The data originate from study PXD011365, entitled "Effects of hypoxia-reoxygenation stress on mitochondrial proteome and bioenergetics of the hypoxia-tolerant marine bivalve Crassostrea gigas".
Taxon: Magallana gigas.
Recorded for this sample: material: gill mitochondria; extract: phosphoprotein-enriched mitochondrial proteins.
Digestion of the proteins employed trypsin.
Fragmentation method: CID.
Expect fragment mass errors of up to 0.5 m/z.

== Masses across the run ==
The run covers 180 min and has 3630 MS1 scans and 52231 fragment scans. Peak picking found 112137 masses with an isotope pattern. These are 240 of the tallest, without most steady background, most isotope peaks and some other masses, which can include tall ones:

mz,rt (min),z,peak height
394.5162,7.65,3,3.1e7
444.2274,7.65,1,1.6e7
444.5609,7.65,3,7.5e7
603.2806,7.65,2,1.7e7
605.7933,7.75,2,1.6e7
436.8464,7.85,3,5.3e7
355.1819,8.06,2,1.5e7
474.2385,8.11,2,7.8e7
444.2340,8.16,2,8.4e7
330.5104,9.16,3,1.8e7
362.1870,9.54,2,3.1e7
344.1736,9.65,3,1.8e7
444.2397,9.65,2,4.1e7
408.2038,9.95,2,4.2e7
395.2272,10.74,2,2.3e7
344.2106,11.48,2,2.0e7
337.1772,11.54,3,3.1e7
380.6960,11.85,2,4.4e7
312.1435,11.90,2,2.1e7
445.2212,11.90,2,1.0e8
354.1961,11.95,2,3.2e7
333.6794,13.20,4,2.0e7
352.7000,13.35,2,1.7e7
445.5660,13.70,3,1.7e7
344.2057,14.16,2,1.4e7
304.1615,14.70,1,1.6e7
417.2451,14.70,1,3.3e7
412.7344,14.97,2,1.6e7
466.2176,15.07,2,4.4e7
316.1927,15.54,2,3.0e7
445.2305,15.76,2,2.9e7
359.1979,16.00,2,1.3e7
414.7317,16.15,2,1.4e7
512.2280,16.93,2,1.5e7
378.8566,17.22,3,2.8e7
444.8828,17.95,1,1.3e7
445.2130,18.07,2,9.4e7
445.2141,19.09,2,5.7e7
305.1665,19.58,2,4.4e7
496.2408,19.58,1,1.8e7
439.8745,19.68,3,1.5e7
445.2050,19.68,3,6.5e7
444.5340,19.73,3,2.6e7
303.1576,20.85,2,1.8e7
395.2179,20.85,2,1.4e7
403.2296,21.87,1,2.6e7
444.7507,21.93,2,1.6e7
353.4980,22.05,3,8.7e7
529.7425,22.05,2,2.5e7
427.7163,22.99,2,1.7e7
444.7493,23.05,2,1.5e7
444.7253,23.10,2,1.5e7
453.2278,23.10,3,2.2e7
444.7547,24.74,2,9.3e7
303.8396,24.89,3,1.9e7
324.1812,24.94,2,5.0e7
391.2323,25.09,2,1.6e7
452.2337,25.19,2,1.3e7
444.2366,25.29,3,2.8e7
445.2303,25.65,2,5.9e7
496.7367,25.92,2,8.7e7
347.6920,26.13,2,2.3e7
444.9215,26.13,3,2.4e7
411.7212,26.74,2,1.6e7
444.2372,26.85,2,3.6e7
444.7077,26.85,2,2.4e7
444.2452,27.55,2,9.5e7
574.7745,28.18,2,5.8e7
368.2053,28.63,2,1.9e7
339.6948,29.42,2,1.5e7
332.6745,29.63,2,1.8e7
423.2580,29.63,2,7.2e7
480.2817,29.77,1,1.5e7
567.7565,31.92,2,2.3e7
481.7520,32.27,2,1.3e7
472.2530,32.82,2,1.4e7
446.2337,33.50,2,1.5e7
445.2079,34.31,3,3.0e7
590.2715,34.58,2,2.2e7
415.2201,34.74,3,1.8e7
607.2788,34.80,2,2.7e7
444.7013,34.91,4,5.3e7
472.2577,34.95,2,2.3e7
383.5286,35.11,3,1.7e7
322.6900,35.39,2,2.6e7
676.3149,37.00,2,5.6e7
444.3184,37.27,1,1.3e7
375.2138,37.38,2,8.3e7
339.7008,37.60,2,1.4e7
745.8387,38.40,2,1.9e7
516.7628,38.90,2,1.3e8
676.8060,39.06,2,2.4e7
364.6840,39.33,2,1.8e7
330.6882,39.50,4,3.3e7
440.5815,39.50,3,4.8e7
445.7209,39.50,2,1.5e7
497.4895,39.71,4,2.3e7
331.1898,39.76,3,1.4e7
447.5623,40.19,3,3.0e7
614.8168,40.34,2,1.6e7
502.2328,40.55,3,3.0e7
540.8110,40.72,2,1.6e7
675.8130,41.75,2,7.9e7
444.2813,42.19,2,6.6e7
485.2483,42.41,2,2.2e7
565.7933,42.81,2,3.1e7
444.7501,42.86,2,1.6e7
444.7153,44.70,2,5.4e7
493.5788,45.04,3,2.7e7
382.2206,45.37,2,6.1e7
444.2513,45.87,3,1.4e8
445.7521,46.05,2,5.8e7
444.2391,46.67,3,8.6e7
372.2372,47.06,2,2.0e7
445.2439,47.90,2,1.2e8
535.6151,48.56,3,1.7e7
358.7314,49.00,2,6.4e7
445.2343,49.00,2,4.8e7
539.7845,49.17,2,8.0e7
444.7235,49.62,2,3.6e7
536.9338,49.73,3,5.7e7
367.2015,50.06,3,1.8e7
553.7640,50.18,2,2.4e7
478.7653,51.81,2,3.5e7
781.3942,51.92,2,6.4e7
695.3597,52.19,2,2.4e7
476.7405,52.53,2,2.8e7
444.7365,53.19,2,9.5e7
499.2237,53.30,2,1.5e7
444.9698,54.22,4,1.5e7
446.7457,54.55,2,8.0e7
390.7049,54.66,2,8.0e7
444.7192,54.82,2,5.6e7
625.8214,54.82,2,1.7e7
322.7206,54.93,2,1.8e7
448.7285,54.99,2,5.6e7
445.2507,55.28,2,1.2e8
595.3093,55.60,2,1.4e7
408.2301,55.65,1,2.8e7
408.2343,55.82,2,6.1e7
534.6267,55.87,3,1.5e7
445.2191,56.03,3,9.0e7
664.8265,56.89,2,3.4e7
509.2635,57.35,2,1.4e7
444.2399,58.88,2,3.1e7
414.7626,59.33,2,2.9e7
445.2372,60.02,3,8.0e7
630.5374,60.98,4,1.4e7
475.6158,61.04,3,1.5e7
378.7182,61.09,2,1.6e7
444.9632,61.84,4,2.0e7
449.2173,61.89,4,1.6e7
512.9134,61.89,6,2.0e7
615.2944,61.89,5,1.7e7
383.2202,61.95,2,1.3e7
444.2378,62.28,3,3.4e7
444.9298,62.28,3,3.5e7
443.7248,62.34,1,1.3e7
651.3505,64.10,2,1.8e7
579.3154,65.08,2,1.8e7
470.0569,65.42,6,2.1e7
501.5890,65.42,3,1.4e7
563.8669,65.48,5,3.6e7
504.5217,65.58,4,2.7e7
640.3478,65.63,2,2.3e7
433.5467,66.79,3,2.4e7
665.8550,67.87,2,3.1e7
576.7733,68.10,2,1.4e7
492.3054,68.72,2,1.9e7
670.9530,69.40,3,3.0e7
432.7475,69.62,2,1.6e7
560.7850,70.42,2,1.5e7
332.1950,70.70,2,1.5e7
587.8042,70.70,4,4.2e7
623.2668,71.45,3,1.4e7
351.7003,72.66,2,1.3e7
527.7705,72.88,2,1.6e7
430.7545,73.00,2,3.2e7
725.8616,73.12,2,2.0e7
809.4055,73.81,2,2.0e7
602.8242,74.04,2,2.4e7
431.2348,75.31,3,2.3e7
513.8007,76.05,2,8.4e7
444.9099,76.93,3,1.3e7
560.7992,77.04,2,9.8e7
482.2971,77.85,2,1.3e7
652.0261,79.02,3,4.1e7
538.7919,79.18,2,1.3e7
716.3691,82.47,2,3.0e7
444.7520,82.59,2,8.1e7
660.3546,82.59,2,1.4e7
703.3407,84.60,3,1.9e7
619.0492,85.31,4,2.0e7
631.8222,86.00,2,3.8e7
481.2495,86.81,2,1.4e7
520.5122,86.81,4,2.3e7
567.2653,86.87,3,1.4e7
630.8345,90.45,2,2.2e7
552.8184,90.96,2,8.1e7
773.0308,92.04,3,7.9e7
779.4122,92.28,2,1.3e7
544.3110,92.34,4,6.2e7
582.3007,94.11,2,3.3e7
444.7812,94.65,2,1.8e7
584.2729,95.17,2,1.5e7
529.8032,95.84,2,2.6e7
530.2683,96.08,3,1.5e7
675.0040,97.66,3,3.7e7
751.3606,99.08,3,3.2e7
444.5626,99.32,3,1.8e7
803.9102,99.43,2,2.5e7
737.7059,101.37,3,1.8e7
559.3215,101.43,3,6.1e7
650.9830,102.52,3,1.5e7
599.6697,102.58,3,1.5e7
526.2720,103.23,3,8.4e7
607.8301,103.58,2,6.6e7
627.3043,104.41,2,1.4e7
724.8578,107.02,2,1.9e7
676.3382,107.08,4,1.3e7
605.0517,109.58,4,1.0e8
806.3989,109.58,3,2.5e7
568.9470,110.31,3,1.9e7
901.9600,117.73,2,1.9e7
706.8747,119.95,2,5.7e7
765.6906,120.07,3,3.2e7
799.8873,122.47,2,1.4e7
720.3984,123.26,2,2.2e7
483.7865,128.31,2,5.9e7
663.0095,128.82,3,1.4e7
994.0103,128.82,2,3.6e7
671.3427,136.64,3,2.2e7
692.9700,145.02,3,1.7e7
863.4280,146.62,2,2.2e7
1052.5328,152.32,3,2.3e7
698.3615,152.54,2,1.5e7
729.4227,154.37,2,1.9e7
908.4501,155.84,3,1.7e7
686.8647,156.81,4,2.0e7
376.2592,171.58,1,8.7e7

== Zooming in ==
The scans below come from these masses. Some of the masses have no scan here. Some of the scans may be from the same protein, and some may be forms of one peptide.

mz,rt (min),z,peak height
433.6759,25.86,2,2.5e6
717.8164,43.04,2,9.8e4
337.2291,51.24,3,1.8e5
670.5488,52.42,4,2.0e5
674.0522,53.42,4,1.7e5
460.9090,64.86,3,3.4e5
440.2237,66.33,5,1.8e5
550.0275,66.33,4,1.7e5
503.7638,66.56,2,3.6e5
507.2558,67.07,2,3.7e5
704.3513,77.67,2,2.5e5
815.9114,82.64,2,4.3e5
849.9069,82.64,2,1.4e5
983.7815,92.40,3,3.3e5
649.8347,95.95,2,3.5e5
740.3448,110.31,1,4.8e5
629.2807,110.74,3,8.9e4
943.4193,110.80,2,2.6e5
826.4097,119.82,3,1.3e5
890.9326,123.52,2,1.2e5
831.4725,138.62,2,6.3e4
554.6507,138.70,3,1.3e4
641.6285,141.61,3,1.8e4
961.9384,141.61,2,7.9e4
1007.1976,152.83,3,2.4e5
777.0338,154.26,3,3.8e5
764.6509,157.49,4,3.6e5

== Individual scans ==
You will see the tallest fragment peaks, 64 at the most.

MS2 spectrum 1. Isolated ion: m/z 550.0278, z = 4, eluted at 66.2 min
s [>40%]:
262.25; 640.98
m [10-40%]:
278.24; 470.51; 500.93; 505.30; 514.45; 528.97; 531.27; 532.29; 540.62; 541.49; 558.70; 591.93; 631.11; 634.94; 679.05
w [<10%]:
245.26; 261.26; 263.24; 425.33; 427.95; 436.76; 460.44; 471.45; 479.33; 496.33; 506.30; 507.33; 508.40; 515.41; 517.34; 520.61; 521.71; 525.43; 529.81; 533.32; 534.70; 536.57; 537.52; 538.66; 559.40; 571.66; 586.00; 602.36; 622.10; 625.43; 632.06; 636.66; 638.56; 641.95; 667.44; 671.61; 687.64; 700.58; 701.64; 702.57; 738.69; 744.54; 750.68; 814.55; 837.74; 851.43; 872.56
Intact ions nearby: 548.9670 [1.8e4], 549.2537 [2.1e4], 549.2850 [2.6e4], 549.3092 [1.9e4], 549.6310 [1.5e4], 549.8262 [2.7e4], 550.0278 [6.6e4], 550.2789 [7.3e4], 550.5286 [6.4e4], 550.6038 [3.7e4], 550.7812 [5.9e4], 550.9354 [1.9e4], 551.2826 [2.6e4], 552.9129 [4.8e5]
Putative peptide: YNFVDANLGTSVDRPHVHR
How sure: probable
Peak assignments:
278.24	b2
425.33	b3
531.27	y4-NH3
558.70	y15(3+)
591.93	b11(2+) or y16(3+)
602.36	y10(2+)
631.11	y11(2+)
640.98	y17(3+)
744.54	y13(2+)
837.74	y15(2+)

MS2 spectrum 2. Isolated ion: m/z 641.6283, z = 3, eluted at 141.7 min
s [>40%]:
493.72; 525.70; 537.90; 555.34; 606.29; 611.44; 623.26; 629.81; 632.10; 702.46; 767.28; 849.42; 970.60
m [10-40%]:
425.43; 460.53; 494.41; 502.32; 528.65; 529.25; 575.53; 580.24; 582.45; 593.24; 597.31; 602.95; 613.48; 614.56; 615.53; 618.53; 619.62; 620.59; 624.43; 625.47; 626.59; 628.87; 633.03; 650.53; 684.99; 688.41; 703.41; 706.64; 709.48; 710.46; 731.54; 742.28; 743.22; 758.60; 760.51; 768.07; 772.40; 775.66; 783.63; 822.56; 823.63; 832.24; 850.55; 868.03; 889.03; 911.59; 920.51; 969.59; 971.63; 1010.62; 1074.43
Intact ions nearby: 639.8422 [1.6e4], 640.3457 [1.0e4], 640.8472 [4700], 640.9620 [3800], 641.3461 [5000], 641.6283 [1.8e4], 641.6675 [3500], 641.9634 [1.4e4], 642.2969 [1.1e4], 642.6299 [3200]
Putative peptide: STNSPSWNEAFFFNFK
How sure: confident
Peak assignments:
425.43	y6(2+)
502.32	b9(2+)
525.70	y8(2+)
537.90	b10(2+)
555.34	y4
582.45	y9(2+)
611.44	b11(2+)
684.99	b12(2+)
702.46	y5
703.41	y5 M+1
742.28	b7-H2O
758.60	b13(2+) or y12-H2O(2+)
760.51	b7
767.28	y12(2+)
849.42	y6
850.55	y6 M+1
868.03	y14(2+)
889.03	b15(2+)
920.51	y7
1074.43	b10

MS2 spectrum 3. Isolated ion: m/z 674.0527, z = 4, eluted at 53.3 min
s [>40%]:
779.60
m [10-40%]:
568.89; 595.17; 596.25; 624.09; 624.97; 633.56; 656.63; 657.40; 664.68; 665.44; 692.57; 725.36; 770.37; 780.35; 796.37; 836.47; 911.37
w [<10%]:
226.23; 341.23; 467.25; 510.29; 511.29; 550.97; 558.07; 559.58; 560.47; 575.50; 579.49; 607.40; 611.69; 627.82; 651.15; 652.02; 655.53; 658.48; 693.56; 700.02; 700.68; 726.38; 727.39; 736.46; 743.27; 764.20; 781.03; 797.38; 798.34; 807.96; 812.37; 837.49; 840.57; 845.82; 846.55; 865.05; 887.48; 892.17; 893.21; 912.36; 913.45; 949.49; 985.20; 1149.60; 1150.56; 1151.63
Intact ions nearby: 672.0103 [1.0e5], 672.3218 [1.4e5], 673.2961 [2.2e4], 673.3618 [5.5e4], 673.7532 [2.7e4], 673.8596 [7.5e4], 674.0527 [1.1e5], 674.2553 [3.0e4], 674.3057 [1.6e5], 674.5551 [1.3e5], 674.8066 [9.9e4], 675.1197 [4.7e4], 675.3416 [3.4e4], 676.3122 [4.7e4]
Putative peptide: LLHPTDTHQNPEC[Propionamide]PQDAEEYER
How sure: likely
Peak assignments:
467.25	y3
568.89	y9(2+)
595.17	b15(3+)
633.56	b16(3+)
657.40	b17(3+)
692.57	b12(2+)
725.36	y5
726.38	y5 M+1
770.37	b13-H2O(2+)
779.60	b13(2+)
796.37	y6
797.38	y6 M+1
892.17	b15(2+)
911.37	y7
912.36	y7 M+1
985.20	b17(2+)

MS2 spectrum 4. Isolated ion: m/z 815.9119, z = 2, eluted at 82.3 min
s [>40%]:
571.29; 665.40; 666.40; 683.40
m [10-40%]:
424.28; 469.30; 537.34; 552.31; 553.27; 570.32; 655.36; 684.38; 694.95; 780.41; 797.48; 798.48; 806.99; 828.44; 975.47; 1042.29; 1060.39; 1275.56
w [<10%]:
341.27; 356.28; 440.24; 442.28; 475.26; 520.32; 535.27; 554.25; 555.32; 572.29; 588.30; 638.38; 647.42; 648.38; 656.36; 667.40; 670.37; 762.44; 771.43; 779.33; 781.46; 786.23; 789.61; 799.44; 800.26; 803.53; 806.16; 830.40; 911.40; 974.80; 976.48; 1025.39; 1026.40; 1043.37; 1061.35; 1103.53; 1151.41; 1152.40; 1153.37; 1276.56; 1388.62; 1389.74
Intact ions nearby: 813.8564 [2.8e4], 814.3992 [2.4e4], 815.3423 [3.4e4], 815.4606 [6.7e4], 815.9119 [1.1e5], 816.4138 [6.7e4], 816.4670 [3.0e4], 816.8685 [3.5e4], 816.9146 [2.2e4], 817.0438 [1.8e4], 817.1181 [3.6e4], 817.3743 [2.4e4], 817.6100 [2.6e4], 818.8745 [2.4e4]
Putative peptide: NQLN[Deamidated]GQFGTVPEVAR
How sure: confident
Peak assignments:
356.28	b3
552.31	y10(2+)
553.27	y5-H2O
571.29	y5
572.29	y5 M+1
670.37	y6
694.95	y13(2+)
771.43	y7
786.23	b7-NH3
806.99	prec-H2O(2+)
828.44	y8
975.47	y9
976.48	y9 M+1
1060.39	b10
1061.35	b10 M+1
1103.53	y10
1275.56	y12
1276.56	y12 M+1
1388.62	y13
1389.74	y13 M+1

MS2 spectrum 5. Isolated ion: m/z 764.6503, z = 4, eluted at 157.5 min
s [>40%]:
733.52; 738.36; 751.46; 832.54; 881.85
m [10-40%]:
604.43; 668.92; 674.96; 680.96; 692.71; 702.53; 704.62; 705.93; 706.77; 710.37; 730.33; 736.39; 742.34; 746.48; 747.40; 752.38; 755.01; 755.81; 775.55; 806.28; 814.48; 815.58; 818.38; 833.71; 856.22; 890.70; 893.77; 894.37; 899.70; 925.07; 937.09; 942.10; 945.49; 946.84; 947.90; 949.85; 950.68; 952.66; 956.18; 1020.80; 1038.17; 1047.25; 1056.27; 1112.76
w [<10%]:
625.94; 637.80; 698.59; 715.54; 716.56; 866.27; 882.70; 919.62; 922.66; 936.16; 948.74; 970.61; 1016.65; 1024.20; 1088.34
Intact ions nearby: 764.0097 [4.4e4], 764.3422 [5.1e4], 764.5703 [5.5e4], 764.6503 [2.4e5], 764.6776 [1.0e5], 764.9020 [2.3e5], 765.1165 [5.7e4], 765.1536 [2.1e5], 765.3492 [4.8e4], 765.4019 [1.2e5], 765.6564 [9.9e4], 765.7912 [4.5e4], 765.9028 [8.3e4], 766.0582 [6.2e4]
Putative peptide: unidentified

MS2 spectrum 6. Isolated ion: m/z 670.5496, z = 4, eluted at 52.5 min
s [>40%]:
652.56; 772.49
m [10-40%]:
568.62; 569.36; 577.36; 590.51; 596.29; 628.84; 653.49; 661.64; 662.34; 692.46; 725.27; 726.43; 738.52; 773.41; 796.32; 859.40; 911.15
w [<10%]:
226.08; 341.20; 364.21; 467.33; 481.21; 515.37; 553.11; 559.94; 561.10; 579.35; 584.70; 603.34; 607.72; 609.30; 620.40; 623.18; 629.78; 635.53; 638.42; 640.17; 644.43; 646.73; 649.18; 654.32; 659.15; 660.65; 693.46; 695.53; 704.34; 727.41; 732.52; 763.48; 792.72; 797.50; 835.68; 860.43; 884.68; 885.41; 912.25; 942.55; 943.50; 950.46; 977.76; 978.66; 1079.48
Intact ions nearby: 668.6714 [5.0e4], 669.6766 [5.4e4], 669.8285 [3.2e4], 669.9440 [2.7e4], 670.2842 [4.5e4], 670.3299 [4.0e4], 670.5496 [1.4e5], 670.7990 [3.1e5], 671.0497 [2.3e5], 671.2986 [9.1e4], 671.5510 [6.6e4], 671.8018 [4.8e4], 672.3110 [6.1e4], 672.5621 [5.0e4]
Putative peptide: LLHPTDTHQNPEC[Carbamidomethyl]PQDAEEYER
How sure: confident
Peak assignments:
364.21	b3
467.33	y3
590.51	b15(3+)
596.29	y4
628.84	b16(3+)
652.56	b17(3+)
692.46	b12(2+)
695.53	b18(3+)
725.27	y5
726.43	y5 M+1
738.52	b19(3+)
772.49	b13(2+)
796.32	y6
797.50	y6 M+1
942.55	b16(2+) or y15-H2O(2+)

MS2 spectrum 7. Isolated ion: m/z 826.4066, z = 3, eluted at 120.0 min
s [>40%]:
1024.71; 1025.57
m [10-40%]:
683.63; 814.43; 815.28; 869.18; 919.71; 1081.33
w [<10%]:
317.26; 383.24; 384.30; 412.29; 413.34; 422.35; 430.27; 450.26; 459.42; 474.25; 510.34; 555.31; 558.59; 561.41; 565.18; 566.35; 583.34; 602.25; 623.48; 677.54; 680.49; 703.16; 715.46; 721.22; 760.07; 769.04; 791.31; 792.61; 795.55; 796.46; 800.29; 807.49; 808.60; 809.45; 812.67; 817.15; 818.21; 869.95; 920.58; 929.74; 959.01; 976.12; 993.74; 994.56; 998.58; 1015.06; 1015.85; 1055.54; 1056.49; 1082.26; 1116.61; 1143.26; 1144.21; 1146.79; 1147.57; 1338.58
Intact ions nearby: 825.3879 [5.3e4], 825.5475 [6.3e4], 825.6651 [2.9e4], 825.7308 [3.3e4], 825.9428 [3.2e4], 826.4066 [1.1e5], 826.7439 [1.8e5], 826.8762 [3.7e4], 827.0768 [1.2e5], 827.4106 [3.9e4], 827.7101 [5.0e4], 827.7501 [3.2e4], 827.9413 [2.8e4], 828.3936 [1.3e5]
Putative peptide: QGMLPLTFANPADYDKIQPSDR
How sure: confident
Peak assignments:
317.26	b3
412.29	b4-H2O
430.27	b4
474.25	y4
510.34	b5-NH3
602.25	y5
683.63	y18(3+)
715.46	y6
795.55	y14(2+)
869.18	y15(2+)
919.71	y16(2+)
976.12	y17(2+)
1024.71	y18(2+)
1055.54	b10-H2O
1081.33	y19(2+)
1146.79	y20(2+)

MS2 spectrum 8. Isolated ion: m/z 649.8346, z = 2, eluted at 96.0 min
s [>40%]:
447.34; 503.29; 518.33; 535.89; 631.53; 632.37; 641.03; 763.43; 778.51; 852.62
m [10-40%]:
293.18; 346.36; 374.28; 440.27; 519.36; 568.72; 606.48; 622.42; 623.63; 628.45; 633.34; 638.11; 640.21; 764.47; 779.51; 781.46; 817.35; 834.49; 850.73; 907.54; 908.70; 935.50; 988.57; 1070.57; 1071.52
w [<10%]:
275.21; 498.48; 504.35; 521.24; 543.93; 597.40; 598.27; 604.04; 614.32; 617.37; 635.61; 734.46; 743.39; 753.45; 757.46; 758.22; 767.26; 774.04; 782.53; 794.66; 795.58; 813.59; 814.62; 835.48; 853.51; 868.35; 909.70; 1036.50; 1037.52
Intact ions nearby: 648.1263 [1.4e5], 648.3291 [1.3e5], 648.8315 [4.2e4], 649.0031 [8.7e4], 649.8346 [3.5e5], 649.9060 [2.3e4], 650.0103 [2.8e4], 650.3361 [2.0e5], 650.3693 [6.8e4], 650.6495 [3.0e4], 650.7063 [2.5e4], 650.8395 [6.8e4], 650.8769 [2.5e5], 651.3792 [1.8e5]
Putative peptide: EVYEFLATAGAK
How sure: confident
Peak assignments:
275.21	y3
346.36	y4
374.28	b3-H2O
447.34	y5
503.29	b4-H2O
504.35	b4-H2O M+1
518.33	y6
519.36	y6 M+1
521.24	b4
535.89	y10(2+)
631.53	y7
641.03	prec-H2O(2+)
753.45	a6
763.43	b6-H2O
764.47	b6-H2O M+1
778.51	y8
779.51	y8 M+1
781.46	b6
782.53	b6 M+1
834.49	b7-H2O
835.48	b7-H2O M+1
852.62	b7
853.51	b7 M+1
907.54	y9
908.70	y9 M+1
935.50	b8-H2O
1070.57	y10
1071.52	y10 M+1

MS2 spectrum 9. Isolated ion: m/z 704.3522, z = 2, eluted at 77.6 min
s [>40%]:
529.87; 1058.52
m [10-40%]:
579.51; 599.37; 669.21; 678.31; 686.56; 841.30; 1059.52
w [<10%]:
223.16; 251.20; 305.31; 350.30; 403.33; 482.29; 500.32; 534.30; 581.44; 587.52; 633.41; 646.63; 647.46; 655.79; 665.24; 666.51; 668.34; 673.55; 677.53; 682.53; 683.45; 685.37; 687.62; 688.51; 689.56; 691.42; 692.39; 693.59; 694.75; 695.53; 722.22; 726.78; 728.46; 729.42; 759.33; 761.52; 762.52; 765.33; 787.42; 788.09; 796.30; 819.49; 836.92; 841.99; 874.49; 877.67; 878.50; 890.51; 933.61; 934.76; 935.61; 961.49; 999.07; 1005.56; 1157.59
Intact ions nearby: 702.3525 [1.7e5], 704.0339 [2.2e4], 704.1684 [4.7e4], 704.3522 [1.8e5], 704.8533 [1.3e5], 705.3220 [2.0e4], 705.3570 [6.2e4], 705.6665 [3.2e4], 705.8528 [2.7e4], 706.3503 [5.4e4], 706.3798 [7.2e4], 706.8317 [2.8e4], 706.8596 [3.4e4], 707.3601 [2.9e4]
Putative peptide: SYVPAEQVMEVR
How sure: confident
Peak assignments:
223.16	a2
251.20	b2
350.30	b3
403.33	y3
500.32	b5-H2O
529.87	y9(2+)
534.30	y4
579.51	y10(2+)
633.41	y5
647.46	b6
695.53	prec-H2O(2+)
761.52	y6
874.49	b8
890.51	y7
961.49	y8
1005.56	b9
1058.52	y9
1059.52	y9 M+1
1157.59	y10

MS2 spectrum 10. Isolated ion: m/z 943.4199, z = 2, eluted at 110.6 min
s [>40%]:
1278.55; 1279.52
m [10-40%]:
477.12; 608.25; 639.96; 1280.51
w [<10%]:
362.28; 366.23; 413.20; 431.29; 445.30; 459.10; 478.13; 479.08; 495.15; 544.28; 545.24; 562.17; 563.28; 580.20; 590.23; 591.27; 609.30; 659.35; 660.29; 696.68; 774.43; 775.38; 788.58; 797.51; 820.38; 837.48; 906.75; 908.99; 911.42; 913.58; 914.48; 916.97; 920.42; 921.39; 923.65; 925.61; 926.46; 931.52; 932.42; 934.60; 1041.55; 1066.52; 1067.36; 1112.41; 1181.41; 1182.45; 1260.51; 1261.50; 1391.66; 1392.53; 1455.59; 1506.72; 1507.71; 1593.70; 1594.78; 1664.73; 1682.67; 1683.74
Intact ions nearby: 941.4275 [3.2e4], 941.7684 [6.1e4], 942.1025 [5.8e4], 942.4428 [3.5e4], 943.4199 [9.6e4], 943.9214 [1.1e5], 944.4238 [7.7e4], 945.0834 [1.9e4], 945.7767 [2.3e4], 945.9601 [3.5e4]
Putative peptide: EYSDLPDEYDDLNLGK
How sure: confident
Peak assignments:
413.20	y4-H2O
431.29	y4
477.12	b4-H2O
495.15	b4
544.28	y5
545.24	y5 M+1
580.20	a5
590.23	b5-H2O
608.25	b5
609.30	b5 M+1
639.96	y11(2+)
659.35	y6
660.29	y6 M+1
774.43	y7
775.38	y7 M+1
797.51	y14(2+)
934.60	prec-H2O(2+)
1066.52	y9
1067.36	y9 M+1
1112.41	b9
1181.41	y10
1182.45	y10 M+1
1260.51	y11-H2O
1278.55	y11
1279.52	y11 M+1
1391.66	y12
1392.53	y12 M+1
1455.59	b12
1506.72	y13
1507.71	y13 M+1
1664.73	b14-H2O
1682.67	b14

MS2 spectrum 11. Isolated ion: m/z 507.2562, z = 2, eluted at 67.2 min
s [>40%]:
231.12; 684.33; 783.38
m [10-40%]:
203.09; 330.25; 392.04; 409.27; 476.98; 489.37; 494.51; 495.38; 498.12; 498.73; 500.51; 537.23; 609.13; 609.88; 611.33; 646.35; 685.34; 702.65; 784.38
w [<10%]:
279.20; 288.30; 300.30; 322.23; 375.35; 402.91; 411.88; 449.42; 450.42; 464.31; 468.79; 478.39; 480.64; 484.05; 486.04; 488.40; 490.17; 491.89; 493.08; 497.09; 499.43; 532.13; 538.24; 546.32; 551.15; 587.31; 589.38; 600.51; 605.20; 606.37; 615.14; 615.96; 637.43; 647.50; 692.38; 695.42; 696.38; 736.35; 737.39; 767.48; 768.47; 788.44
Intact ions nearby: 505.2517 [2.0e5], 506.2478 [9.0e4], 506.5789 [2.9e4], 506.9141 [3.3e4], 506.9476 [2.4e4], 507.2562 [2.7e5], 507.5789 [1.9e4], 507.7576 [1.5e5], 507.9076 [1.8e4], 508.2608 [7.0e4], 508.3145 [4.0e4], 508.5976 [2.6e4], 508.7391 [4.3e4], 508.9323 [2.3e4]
Putative peptide: TEVFQSFR
How sure: confident
Peak assignments:
203.09	a2
231.12	b2
322.23	y2
330.25	b3
409.27	y3
498.12	prec-H2O(2+)
537.23	y4
538.24	y4 M+1
587.31	b5-H2O
605.20	b5
606.37	b5 M+1
684.33	y5
685.34	y5 M+1
692.38	b6
783.38	y6
784.38	y6 M+1

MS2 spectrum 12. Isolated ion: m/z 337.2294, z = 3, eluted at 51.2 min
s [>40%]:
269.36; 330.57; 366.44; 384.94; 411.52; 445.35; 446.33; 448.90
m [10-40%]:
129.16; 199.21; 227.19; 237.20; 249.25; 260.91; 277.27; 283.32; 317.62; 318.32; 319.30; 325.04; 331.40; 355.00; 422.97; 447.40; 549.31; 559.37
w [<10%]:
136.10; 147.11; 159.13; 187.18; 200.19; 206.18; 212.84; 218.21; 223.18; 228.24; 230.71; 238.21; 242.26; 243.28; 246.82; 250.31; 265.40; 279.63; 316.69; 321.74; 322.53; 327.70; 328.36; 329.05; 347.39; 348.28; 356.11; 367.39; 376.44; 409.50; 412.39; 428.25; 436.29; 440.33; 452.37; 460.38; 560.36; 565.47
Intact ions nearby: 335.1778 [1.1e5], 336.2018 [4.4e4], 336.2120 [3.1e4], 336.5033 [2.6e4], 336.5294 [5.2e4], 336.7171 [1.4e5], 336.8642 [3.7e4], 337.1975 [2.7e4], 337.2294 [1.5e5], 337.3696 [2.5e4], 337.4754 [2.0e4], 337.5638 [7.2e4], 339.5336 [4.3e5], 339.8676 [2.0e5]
Putative peptide: IKPLINIAK
How sure: confident
Peak assignments:
129.16	y1-H2O
147.11	y1
218.21	y2
223.18	y4(2+)
242.26	b2
283.32	b5(2+)
384.94	y7(2+)
445.35	y4
448.90	y8(2+)
452.37	b4
565.47	b5

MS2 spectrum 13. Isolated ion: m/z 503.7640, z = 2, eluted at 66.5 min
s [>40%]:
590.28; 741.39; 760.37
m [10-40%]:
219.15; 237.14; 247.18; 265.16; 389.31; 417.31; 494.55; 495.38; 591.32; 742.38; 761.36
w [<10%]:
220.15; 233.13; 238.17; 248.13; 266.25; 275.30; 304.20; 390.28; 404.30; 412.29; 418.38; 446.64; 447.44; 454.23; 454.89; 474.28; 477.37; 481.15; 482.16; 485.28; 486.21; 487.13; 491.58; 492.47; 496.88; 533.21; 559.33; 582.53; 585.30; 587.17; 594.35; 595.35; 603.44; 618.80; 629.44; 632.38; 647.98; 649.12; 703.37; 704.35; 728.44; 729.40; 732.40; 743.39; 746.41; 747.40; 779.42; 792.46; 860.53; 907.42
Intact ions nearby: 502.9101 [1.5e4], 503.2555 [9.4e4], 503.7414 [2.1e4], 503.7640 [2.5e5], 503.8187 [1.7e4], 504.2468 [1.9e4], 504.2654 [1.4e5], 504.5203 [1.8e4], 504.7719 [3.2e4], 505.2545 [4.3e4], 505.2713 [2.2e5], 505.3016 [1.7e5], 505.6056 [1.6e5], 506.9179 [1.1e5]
Putative peptide: VFGIGEEQK
How sure: confident
Peak assignments:
219.15	a2
247.18	b2
275.30	y2
304.20	b3
389.31	a4
404.30	y3
417.31	b4
418.38	b4 M+1
454.23	y8(2+)
474.28	b5
494.55	prec-H2O(2+)
533.21	y4
585.30	b6-H2O
590.28	y5
591.32	y5 M+1
603.44	b6
703.37	y6
732.40	b7
760.37	y7
761.36	y7 M+1
860.53	b8
907.42	y8

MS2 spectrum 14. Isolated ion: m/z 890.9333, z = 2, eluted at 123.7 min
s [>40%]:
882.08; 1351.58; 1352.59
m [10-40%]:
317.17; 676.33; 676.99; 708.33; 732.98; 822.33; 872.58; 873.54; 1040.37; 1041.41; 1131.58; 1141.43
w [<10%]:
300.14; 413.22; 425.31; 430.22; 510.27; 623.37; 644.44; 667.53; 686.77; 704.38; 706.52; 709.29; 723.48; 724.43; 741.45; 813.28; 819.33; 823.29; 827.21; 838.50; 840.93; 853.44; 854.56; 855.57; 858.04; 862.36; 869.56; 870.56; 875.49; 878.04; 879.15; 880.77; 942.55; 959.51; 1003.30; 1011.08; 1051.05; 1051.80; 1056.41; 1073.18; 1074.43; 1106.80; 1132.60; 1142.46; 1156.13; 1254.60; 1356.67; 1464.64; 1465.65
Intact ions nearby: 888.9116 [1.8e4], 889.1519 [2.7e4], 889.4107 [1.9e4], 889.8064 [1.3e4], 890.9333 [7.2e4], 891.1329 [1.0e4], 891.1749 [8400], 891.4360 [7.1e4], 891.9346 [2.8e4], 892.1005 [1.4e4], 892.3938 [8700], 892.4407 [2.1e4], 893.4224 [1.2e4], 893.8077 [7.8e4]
Compared with scan 7, this peptide measures about 696.35 Da lighter. The peaks in common include that scan's b3 and b4. Shifted by that mass, divided by the ion's charge: that scan's y18(2+) to 676.33 (y12(2+) here), y19(2+) to 732.98 (y13(2+) here).
Putative peptide: QGMLPLTFANPADYDK
How sure: confident
Peak assignments:
300.14	b3-NH3
317.17	b3
413.22	b4-NH3
430.22	b4
510.27	b5-NH3
623.37	b6-NH3
667.53	y12-H2O(2+)
676.33	y12(2+)
708.33	y6
709.29	y6 M+1
732.98	y13(2+)
741.45	b7
822.33	y7
823.29	y7 M+1
882.08	prec-H2O(2+)
942.55	b9-NH3
959.51	b9
1040.37	y9
1041.41	y9 M+1
1056.41	b10-NH3
1141.43	y10
1142.46	y10 M+1
1254.60	y11
1351.58	y12
1352.59	y12 M+1
1356.67	b13
1464.64	y13
1465.65	y13 M+1

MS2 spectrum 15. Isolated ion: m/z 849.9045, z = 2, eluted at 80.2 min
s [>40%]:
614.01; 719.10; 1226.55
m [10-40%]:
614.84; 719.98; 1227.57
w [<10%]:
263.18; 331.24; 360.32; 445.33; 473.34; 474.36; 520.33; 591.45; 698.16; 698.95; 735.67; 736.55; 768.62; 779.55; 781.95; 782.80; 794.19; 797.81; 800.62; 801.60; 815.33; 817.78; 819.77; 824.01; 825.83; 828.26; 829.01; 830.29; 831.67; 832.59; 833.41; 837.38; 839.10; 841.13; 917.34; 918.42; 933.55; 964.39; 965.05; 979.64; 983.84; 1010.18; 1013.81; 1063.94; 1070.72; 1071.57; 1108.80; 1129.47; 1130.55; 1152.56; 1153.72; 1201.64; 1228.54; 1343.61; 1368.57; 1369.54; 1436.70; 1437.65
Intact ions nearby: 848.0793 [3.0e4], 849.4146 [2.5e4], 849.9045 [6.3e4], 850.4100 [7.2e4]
Putative peptide: VYPLPPDPNDEMPSK
How sure: confident
Peak assignments:
263.18	b2
331.24	y3
360.32	b3
473.34	b4
474.36	b4 M+1
614.01	y11(2+)
719.10	y13(2+)
800.62	y14(2+)
917.34	y8
918.42	y8 M+1
1129.47	y10
1130.55	y10 M+1
1226.55	y11
1227.57	y11 M+1
1368.57	b12
1369.54	b12 M+1
1436.70	y13
1437.65	y13 M+1

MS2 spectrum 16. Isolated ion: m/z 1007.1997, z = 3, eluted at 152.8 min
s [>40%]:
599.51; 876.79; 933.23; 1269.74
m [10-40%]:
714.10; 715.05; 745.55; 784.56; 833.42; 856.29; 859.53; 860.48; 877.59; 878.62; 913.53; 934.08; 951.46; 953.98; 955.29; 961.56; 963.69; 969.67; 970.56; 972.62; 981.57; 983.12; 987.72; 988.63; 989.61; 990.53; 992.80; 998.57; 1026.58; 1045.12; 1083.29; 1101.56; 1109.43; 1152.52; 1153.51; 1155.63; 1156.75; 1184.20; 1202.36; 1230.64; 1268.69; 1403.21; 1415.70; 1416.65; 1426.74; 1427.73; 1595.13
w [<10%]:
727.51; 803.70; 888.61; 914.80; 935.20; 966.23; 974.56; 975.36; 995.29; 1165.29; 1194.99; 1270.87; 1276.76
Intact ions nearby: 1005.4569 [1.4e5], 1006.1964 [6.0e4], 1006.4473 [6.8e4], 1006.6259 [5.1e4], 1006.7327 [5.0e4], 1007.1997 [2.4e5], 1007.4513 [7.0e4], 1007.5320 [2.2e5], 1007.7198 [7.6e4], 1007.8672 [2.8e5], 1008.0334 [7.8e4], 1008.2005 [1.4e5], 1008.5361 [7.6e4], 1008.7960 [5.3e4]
Putative peptide: none found

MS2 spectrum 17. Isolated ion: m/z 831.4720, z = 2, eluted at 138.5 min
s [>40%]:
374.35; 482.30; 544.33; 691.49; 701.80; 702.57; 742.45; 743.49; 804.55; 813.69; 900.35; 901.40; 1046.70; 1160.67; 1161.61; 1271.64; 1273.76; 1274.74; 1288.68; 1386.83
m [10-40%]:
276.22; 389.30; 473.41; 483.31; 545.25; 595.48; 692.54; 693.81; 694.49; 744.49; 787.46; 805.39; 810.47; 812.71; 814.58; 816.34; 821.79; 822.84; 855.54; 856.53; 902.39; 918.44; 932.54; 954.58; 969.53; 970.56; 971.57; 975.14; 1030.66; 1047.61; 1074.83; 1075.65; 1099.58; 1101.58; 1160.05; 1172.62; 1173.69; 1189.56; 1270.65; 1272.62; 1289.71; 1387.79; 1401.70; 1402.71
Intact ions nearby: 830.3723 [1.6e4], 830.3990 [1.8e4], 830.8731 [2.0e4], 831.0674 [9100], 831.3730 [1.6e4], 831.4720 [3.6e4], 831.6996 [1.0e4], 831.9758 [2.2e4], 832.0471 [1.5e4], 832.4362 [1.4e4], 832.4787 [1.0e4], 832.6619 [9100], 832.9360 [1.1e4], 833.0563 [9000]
Putative peptide: FQILNNQIFAVLNK
How sure: confident
Peak assignments:
276.22	b2
374.35	y3
389.30	b3
473.41	y4
544.33	y5
545.25	y5 M+1
691.49	y6
692.54	y6 M+1
787.46	y7-NH3
804.55	y7
805.39	y7 M+1
932.54	y8
954.58	b8-NH3
1046.70	y9
1047.61	y9 M+1
1101.58	b9-NH3
1160.67	y10
1161.61	y10 M+1
1172.62	b10-NH3
1173.69	b10-NH3 M+1
1189.56	b10
1273.76	y11
1274.74	y11 M+1
1288.68	b11
1289.71	b11 M+1
1386.83	y12
1387.79	y12 M+1

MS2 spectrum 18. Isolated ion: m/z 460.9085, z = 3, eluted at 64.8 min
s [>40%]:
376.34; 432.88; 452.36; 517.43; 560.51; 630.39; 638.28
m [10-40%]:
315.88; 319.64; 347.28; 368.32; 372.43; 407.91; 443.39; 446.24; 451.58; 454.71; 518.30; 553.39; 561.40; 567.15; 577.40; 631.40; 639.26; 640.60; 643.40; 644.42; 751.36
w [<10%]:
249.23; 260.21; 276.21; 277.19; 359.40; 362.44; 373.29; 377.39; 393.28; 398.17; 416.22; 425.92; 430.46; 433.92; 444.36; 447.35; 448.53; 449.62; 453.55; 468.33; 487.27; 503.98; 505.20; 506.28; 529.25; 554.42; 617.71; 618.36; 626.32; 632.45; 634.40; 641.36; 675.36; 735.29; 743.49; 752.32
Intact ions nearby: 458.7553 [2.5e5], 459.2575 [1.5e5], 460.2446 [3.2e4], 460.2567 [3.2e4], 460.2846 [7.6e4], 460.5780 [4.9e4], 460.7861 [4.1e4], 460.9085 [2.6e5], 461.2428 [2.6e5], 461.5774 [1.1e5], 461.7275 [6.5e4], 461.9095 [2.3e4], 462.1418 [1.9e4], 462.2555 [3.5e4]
Putative peptide: HGDAGEAIIAVAEK
How sure: confident
Peak assignments:
276.21	y2
315.88	y6(2+)
319.64	b7(2+)
347.28	y3
372.43	y7(2+)
376.34	b8(2+)
407.91	y8(2+)
432.88	b9(2+)
446.24	y4
447.35	y4 M+1
468.33	b10(2+)
517.43	y5
518.30	y5 M+1
553.39	b12(2+)
567.15	b6
630.39	y6
631.40	y6 M+1
638.28	b7
639.26	b7 M+1
743.49	y7
751.36	b8
752.32	b8 M+1

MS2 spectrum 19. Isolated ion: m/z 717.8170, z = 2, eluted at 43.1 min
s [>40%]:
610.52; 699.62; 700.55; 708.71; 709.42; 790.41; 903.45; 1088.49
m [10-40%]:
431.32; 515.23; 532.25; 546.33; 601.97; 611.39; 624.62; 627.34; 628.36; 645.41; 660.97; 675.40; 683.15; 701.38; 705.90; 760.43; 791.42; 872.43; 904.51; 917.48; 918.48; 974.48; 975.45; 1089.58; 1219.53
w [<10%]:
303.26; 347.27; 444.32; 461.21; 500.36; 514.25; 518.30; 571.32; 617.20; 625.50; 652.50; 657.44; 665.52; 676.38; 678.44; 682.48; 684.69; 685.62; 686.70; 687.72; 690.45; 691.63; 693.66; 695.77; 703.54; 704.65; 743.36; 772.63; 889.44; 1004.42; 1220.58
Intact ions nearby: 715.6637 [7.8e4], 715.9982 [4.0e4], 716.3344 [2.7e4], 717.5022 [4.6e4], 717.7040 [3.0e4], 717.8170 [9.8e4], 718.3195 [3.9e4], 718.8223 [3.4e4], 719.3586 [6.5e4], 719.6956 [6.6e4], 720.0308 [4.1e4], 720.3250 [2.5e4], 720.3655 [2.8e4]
Putative peptide: NTMNALDEDQQR
How sure: confident
Peak assignments:
303.26	y2
347.27	b3
431.32	y3
444.32	b4-NH3
461.21	b4
514.25	b5-H2O
515.23	b5-NH3
532.25	b5
546.33	y4
610.52	y10(2+)
627.34	b6-H2O
628.36	b6-NH3
645.41	b6
657.44	y5-H2O
660.97	y11(2+)
675.40	y5
676.38	y5 M+1
708.71	prec-H2O(2+)
743.36	b7-NH3
760.43	b7
790.41	y6
791.42	y6 M+1
872.43	b8-NH3
889.44	b8
903.45	y7
904.51	y7 M+1
974.48	y8
975.45	y8 M+1
1004.42	b9
1088.49	y9
1089.58	y9 M+1
1219.53	y10
1220.58	y10 M+1

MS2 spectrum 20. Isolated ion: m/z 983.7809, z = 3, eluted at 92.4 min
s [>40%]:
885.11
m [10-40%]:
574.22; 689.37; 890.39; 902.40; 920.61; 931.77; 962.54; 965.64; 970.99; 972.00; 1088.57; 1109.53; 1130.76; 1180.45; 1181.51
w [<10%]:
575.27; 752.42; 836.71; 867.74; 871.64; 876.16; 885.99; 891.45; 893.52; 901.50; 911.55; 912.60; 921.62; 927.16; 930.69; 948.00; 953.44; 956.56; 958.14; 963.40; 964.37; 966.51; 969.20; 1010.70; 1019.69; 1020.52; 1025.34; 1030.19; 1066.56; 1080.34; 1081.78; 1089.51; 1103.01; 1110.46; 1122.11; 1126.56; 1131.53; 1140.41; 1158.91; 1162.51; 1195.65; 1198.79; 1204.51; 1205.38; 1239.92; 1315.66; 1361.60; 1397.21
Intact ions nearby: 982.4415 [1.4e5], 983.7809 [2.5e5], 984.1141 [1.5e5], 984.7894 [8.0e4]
Putative peptide: GFDPGQDTYQAPPADGSGVSVNVDPNSTR picked at isotope +1
How sure: probable
Peak assignments:
574.22	y5 or a6
689.37	y6
752.42	y15(2+)
836.71	y17(2+)
885.11	y18(2+)
902.40	y8
911.55	y19-H2O(2+)
920.61	y19(2+)
953.44	a9
965.64	b20-H2O(2+)
1088.57	y10
1089.51	y10 M+1
1109.53	b10
1110.46	b10 M+1
1130.76	b23(2+)
1162.51	b11-H2O
1180.45	b11
1181.51	b11 M+1

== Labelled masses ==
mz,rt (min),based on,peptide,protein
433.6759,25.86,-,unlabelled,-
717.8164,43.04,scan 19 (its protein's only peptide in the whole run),NTMNALDEDQQR,C-type lectin domain-containing protein (A0A8W8K474) (rests on one peptide)
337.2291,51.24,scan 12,IKPLINIAK,C2 domain-containing protein (A0A8W8J0S9)
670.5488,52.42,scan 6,LLHPTDTHQNPEC[Carbamidomethyl]PQDAEEYER,Cytoplasmic FMR1-interacting protein (A0A8W8L903)
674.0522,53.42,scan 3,LLHPTDTHQNPEC[Propionamide]PQDAEEYER (uncertain),"Cytoplasmic FMR1-interacting protein (A0A8W8L903), if the peptide is right"
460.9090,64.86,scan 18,HGDAGEAIIAVAEK,UspA domain-containing protein (A0A8W8MXG7)
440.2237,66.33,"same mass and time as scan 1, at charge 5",YNFVDANLGTSVDRPHVHR,UspA domain-containing protein (A0A8W8MXG7)
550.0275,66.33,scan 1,YNFVDANLGTSVDRPHVHR,UspA domain-containing protein (A0A8W8MXG7)
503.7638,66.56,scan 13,VFGIGEEQK,C2 domain-containing protein (A0A8W8J0S9)
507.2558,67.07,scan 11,TEVFQSFR,Cytoplasmic FMR1-interacting protein (A0A8W8L903)
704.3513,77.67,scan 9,SYVPAEQVMEVR,C2 domain-containing protein (A0A8W8J0S9)
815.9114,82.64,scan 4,NQLN[Deamidated]GQFGTVPEVAR,"Aconitate hydratase, mitochondrial (K1QMY1)"
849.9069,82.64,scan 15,VYPLPPDPNDEMPSK,C2 domain-containing protein (A0A8W8J0S9)
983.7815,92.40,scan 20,GFDPGQDTYQAPPADGSGVSVNVDPNSTR picked at isotope +1,"Aconitate hydratase, mitochondrial (K1QMY1)"
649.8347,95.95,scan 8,EVYEFLATAGAK,"Aconitate hydratase, mitochondrial (K1QMY1)"
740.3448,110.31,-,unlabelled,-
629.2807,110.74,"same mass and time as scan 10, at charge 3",EYSDLPDEYDDLNLGK,C2 domain-containing protein (A0A8W8J0S9)
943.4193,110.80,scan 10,EYSDLPDEYDDLNLGK,C2 domain-containing protein (A0A8W8J0S9)
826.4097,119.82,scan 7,QGMLPLTFANPADYDKIQPSDR,"Aconitate hydratase, mitochondrial (K1QMY1)"
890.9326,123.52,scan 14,QGMLPLTFANPADYDK,"Aconitate hydratase, mitochondrial (K1QMY1)"
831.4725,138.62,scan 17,FQILNNQIFAVLNK,Cytoplasmic FMR1-interacting protein (A0A8W8L903)
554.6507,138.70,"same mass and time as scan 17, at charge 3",FQILNNQIFAVLNK,Cytoplasmic FMR1-interacting protein (A0A8W8L903)
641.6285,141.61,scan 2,STNSPSWNEAFFFNFK,C2 domain-containing protein (A0A8W8J0S9)
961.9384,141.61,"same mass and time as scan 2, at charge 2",STNSPSWNEAFFFNFK,C2 domain-containing protein (A0A8W8J0S9)
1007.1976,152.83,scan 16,unlabelled,-
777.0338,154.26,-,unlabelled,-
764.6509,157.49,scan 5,unlabelled,-

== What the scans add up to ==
- Scans 1 and 18: 2 peptides of UspA domain-containing protein (A0A8W8MXG7, Magallana gigas). These scans cover residues 45-63 and 98-111 of its 152 residues.
- Scans 2, 9, 10, 12, 13 and 15: 6 peptides of C2 domain-containing protein (A0A8W8J0S9, Magallana gigas). These scans cover residues 250-265, 399-407, 582-597, 1503-1511, 1606-1620 and 1931-1942 of its 2135 residues.
- Scans 4, 7, 8, 14 and 20: 5 peptides of Aconitate hydratase, mitochondrial (CGI_10020381, K1QMY1, Magallana gigas). These scans cover residues 150-161, 537-565, 635-649 and 703-724 of its 783 residues.
- Scans 6, 11 and 17: 3 peptides of Cytoplasmic FMR1-interacting protein (A0A8W8L903, Magallana gigas). These scans cover residues 417-438, 994-1001 and 1223-1236 of its 1266 residues. Scan 3 may belong here too.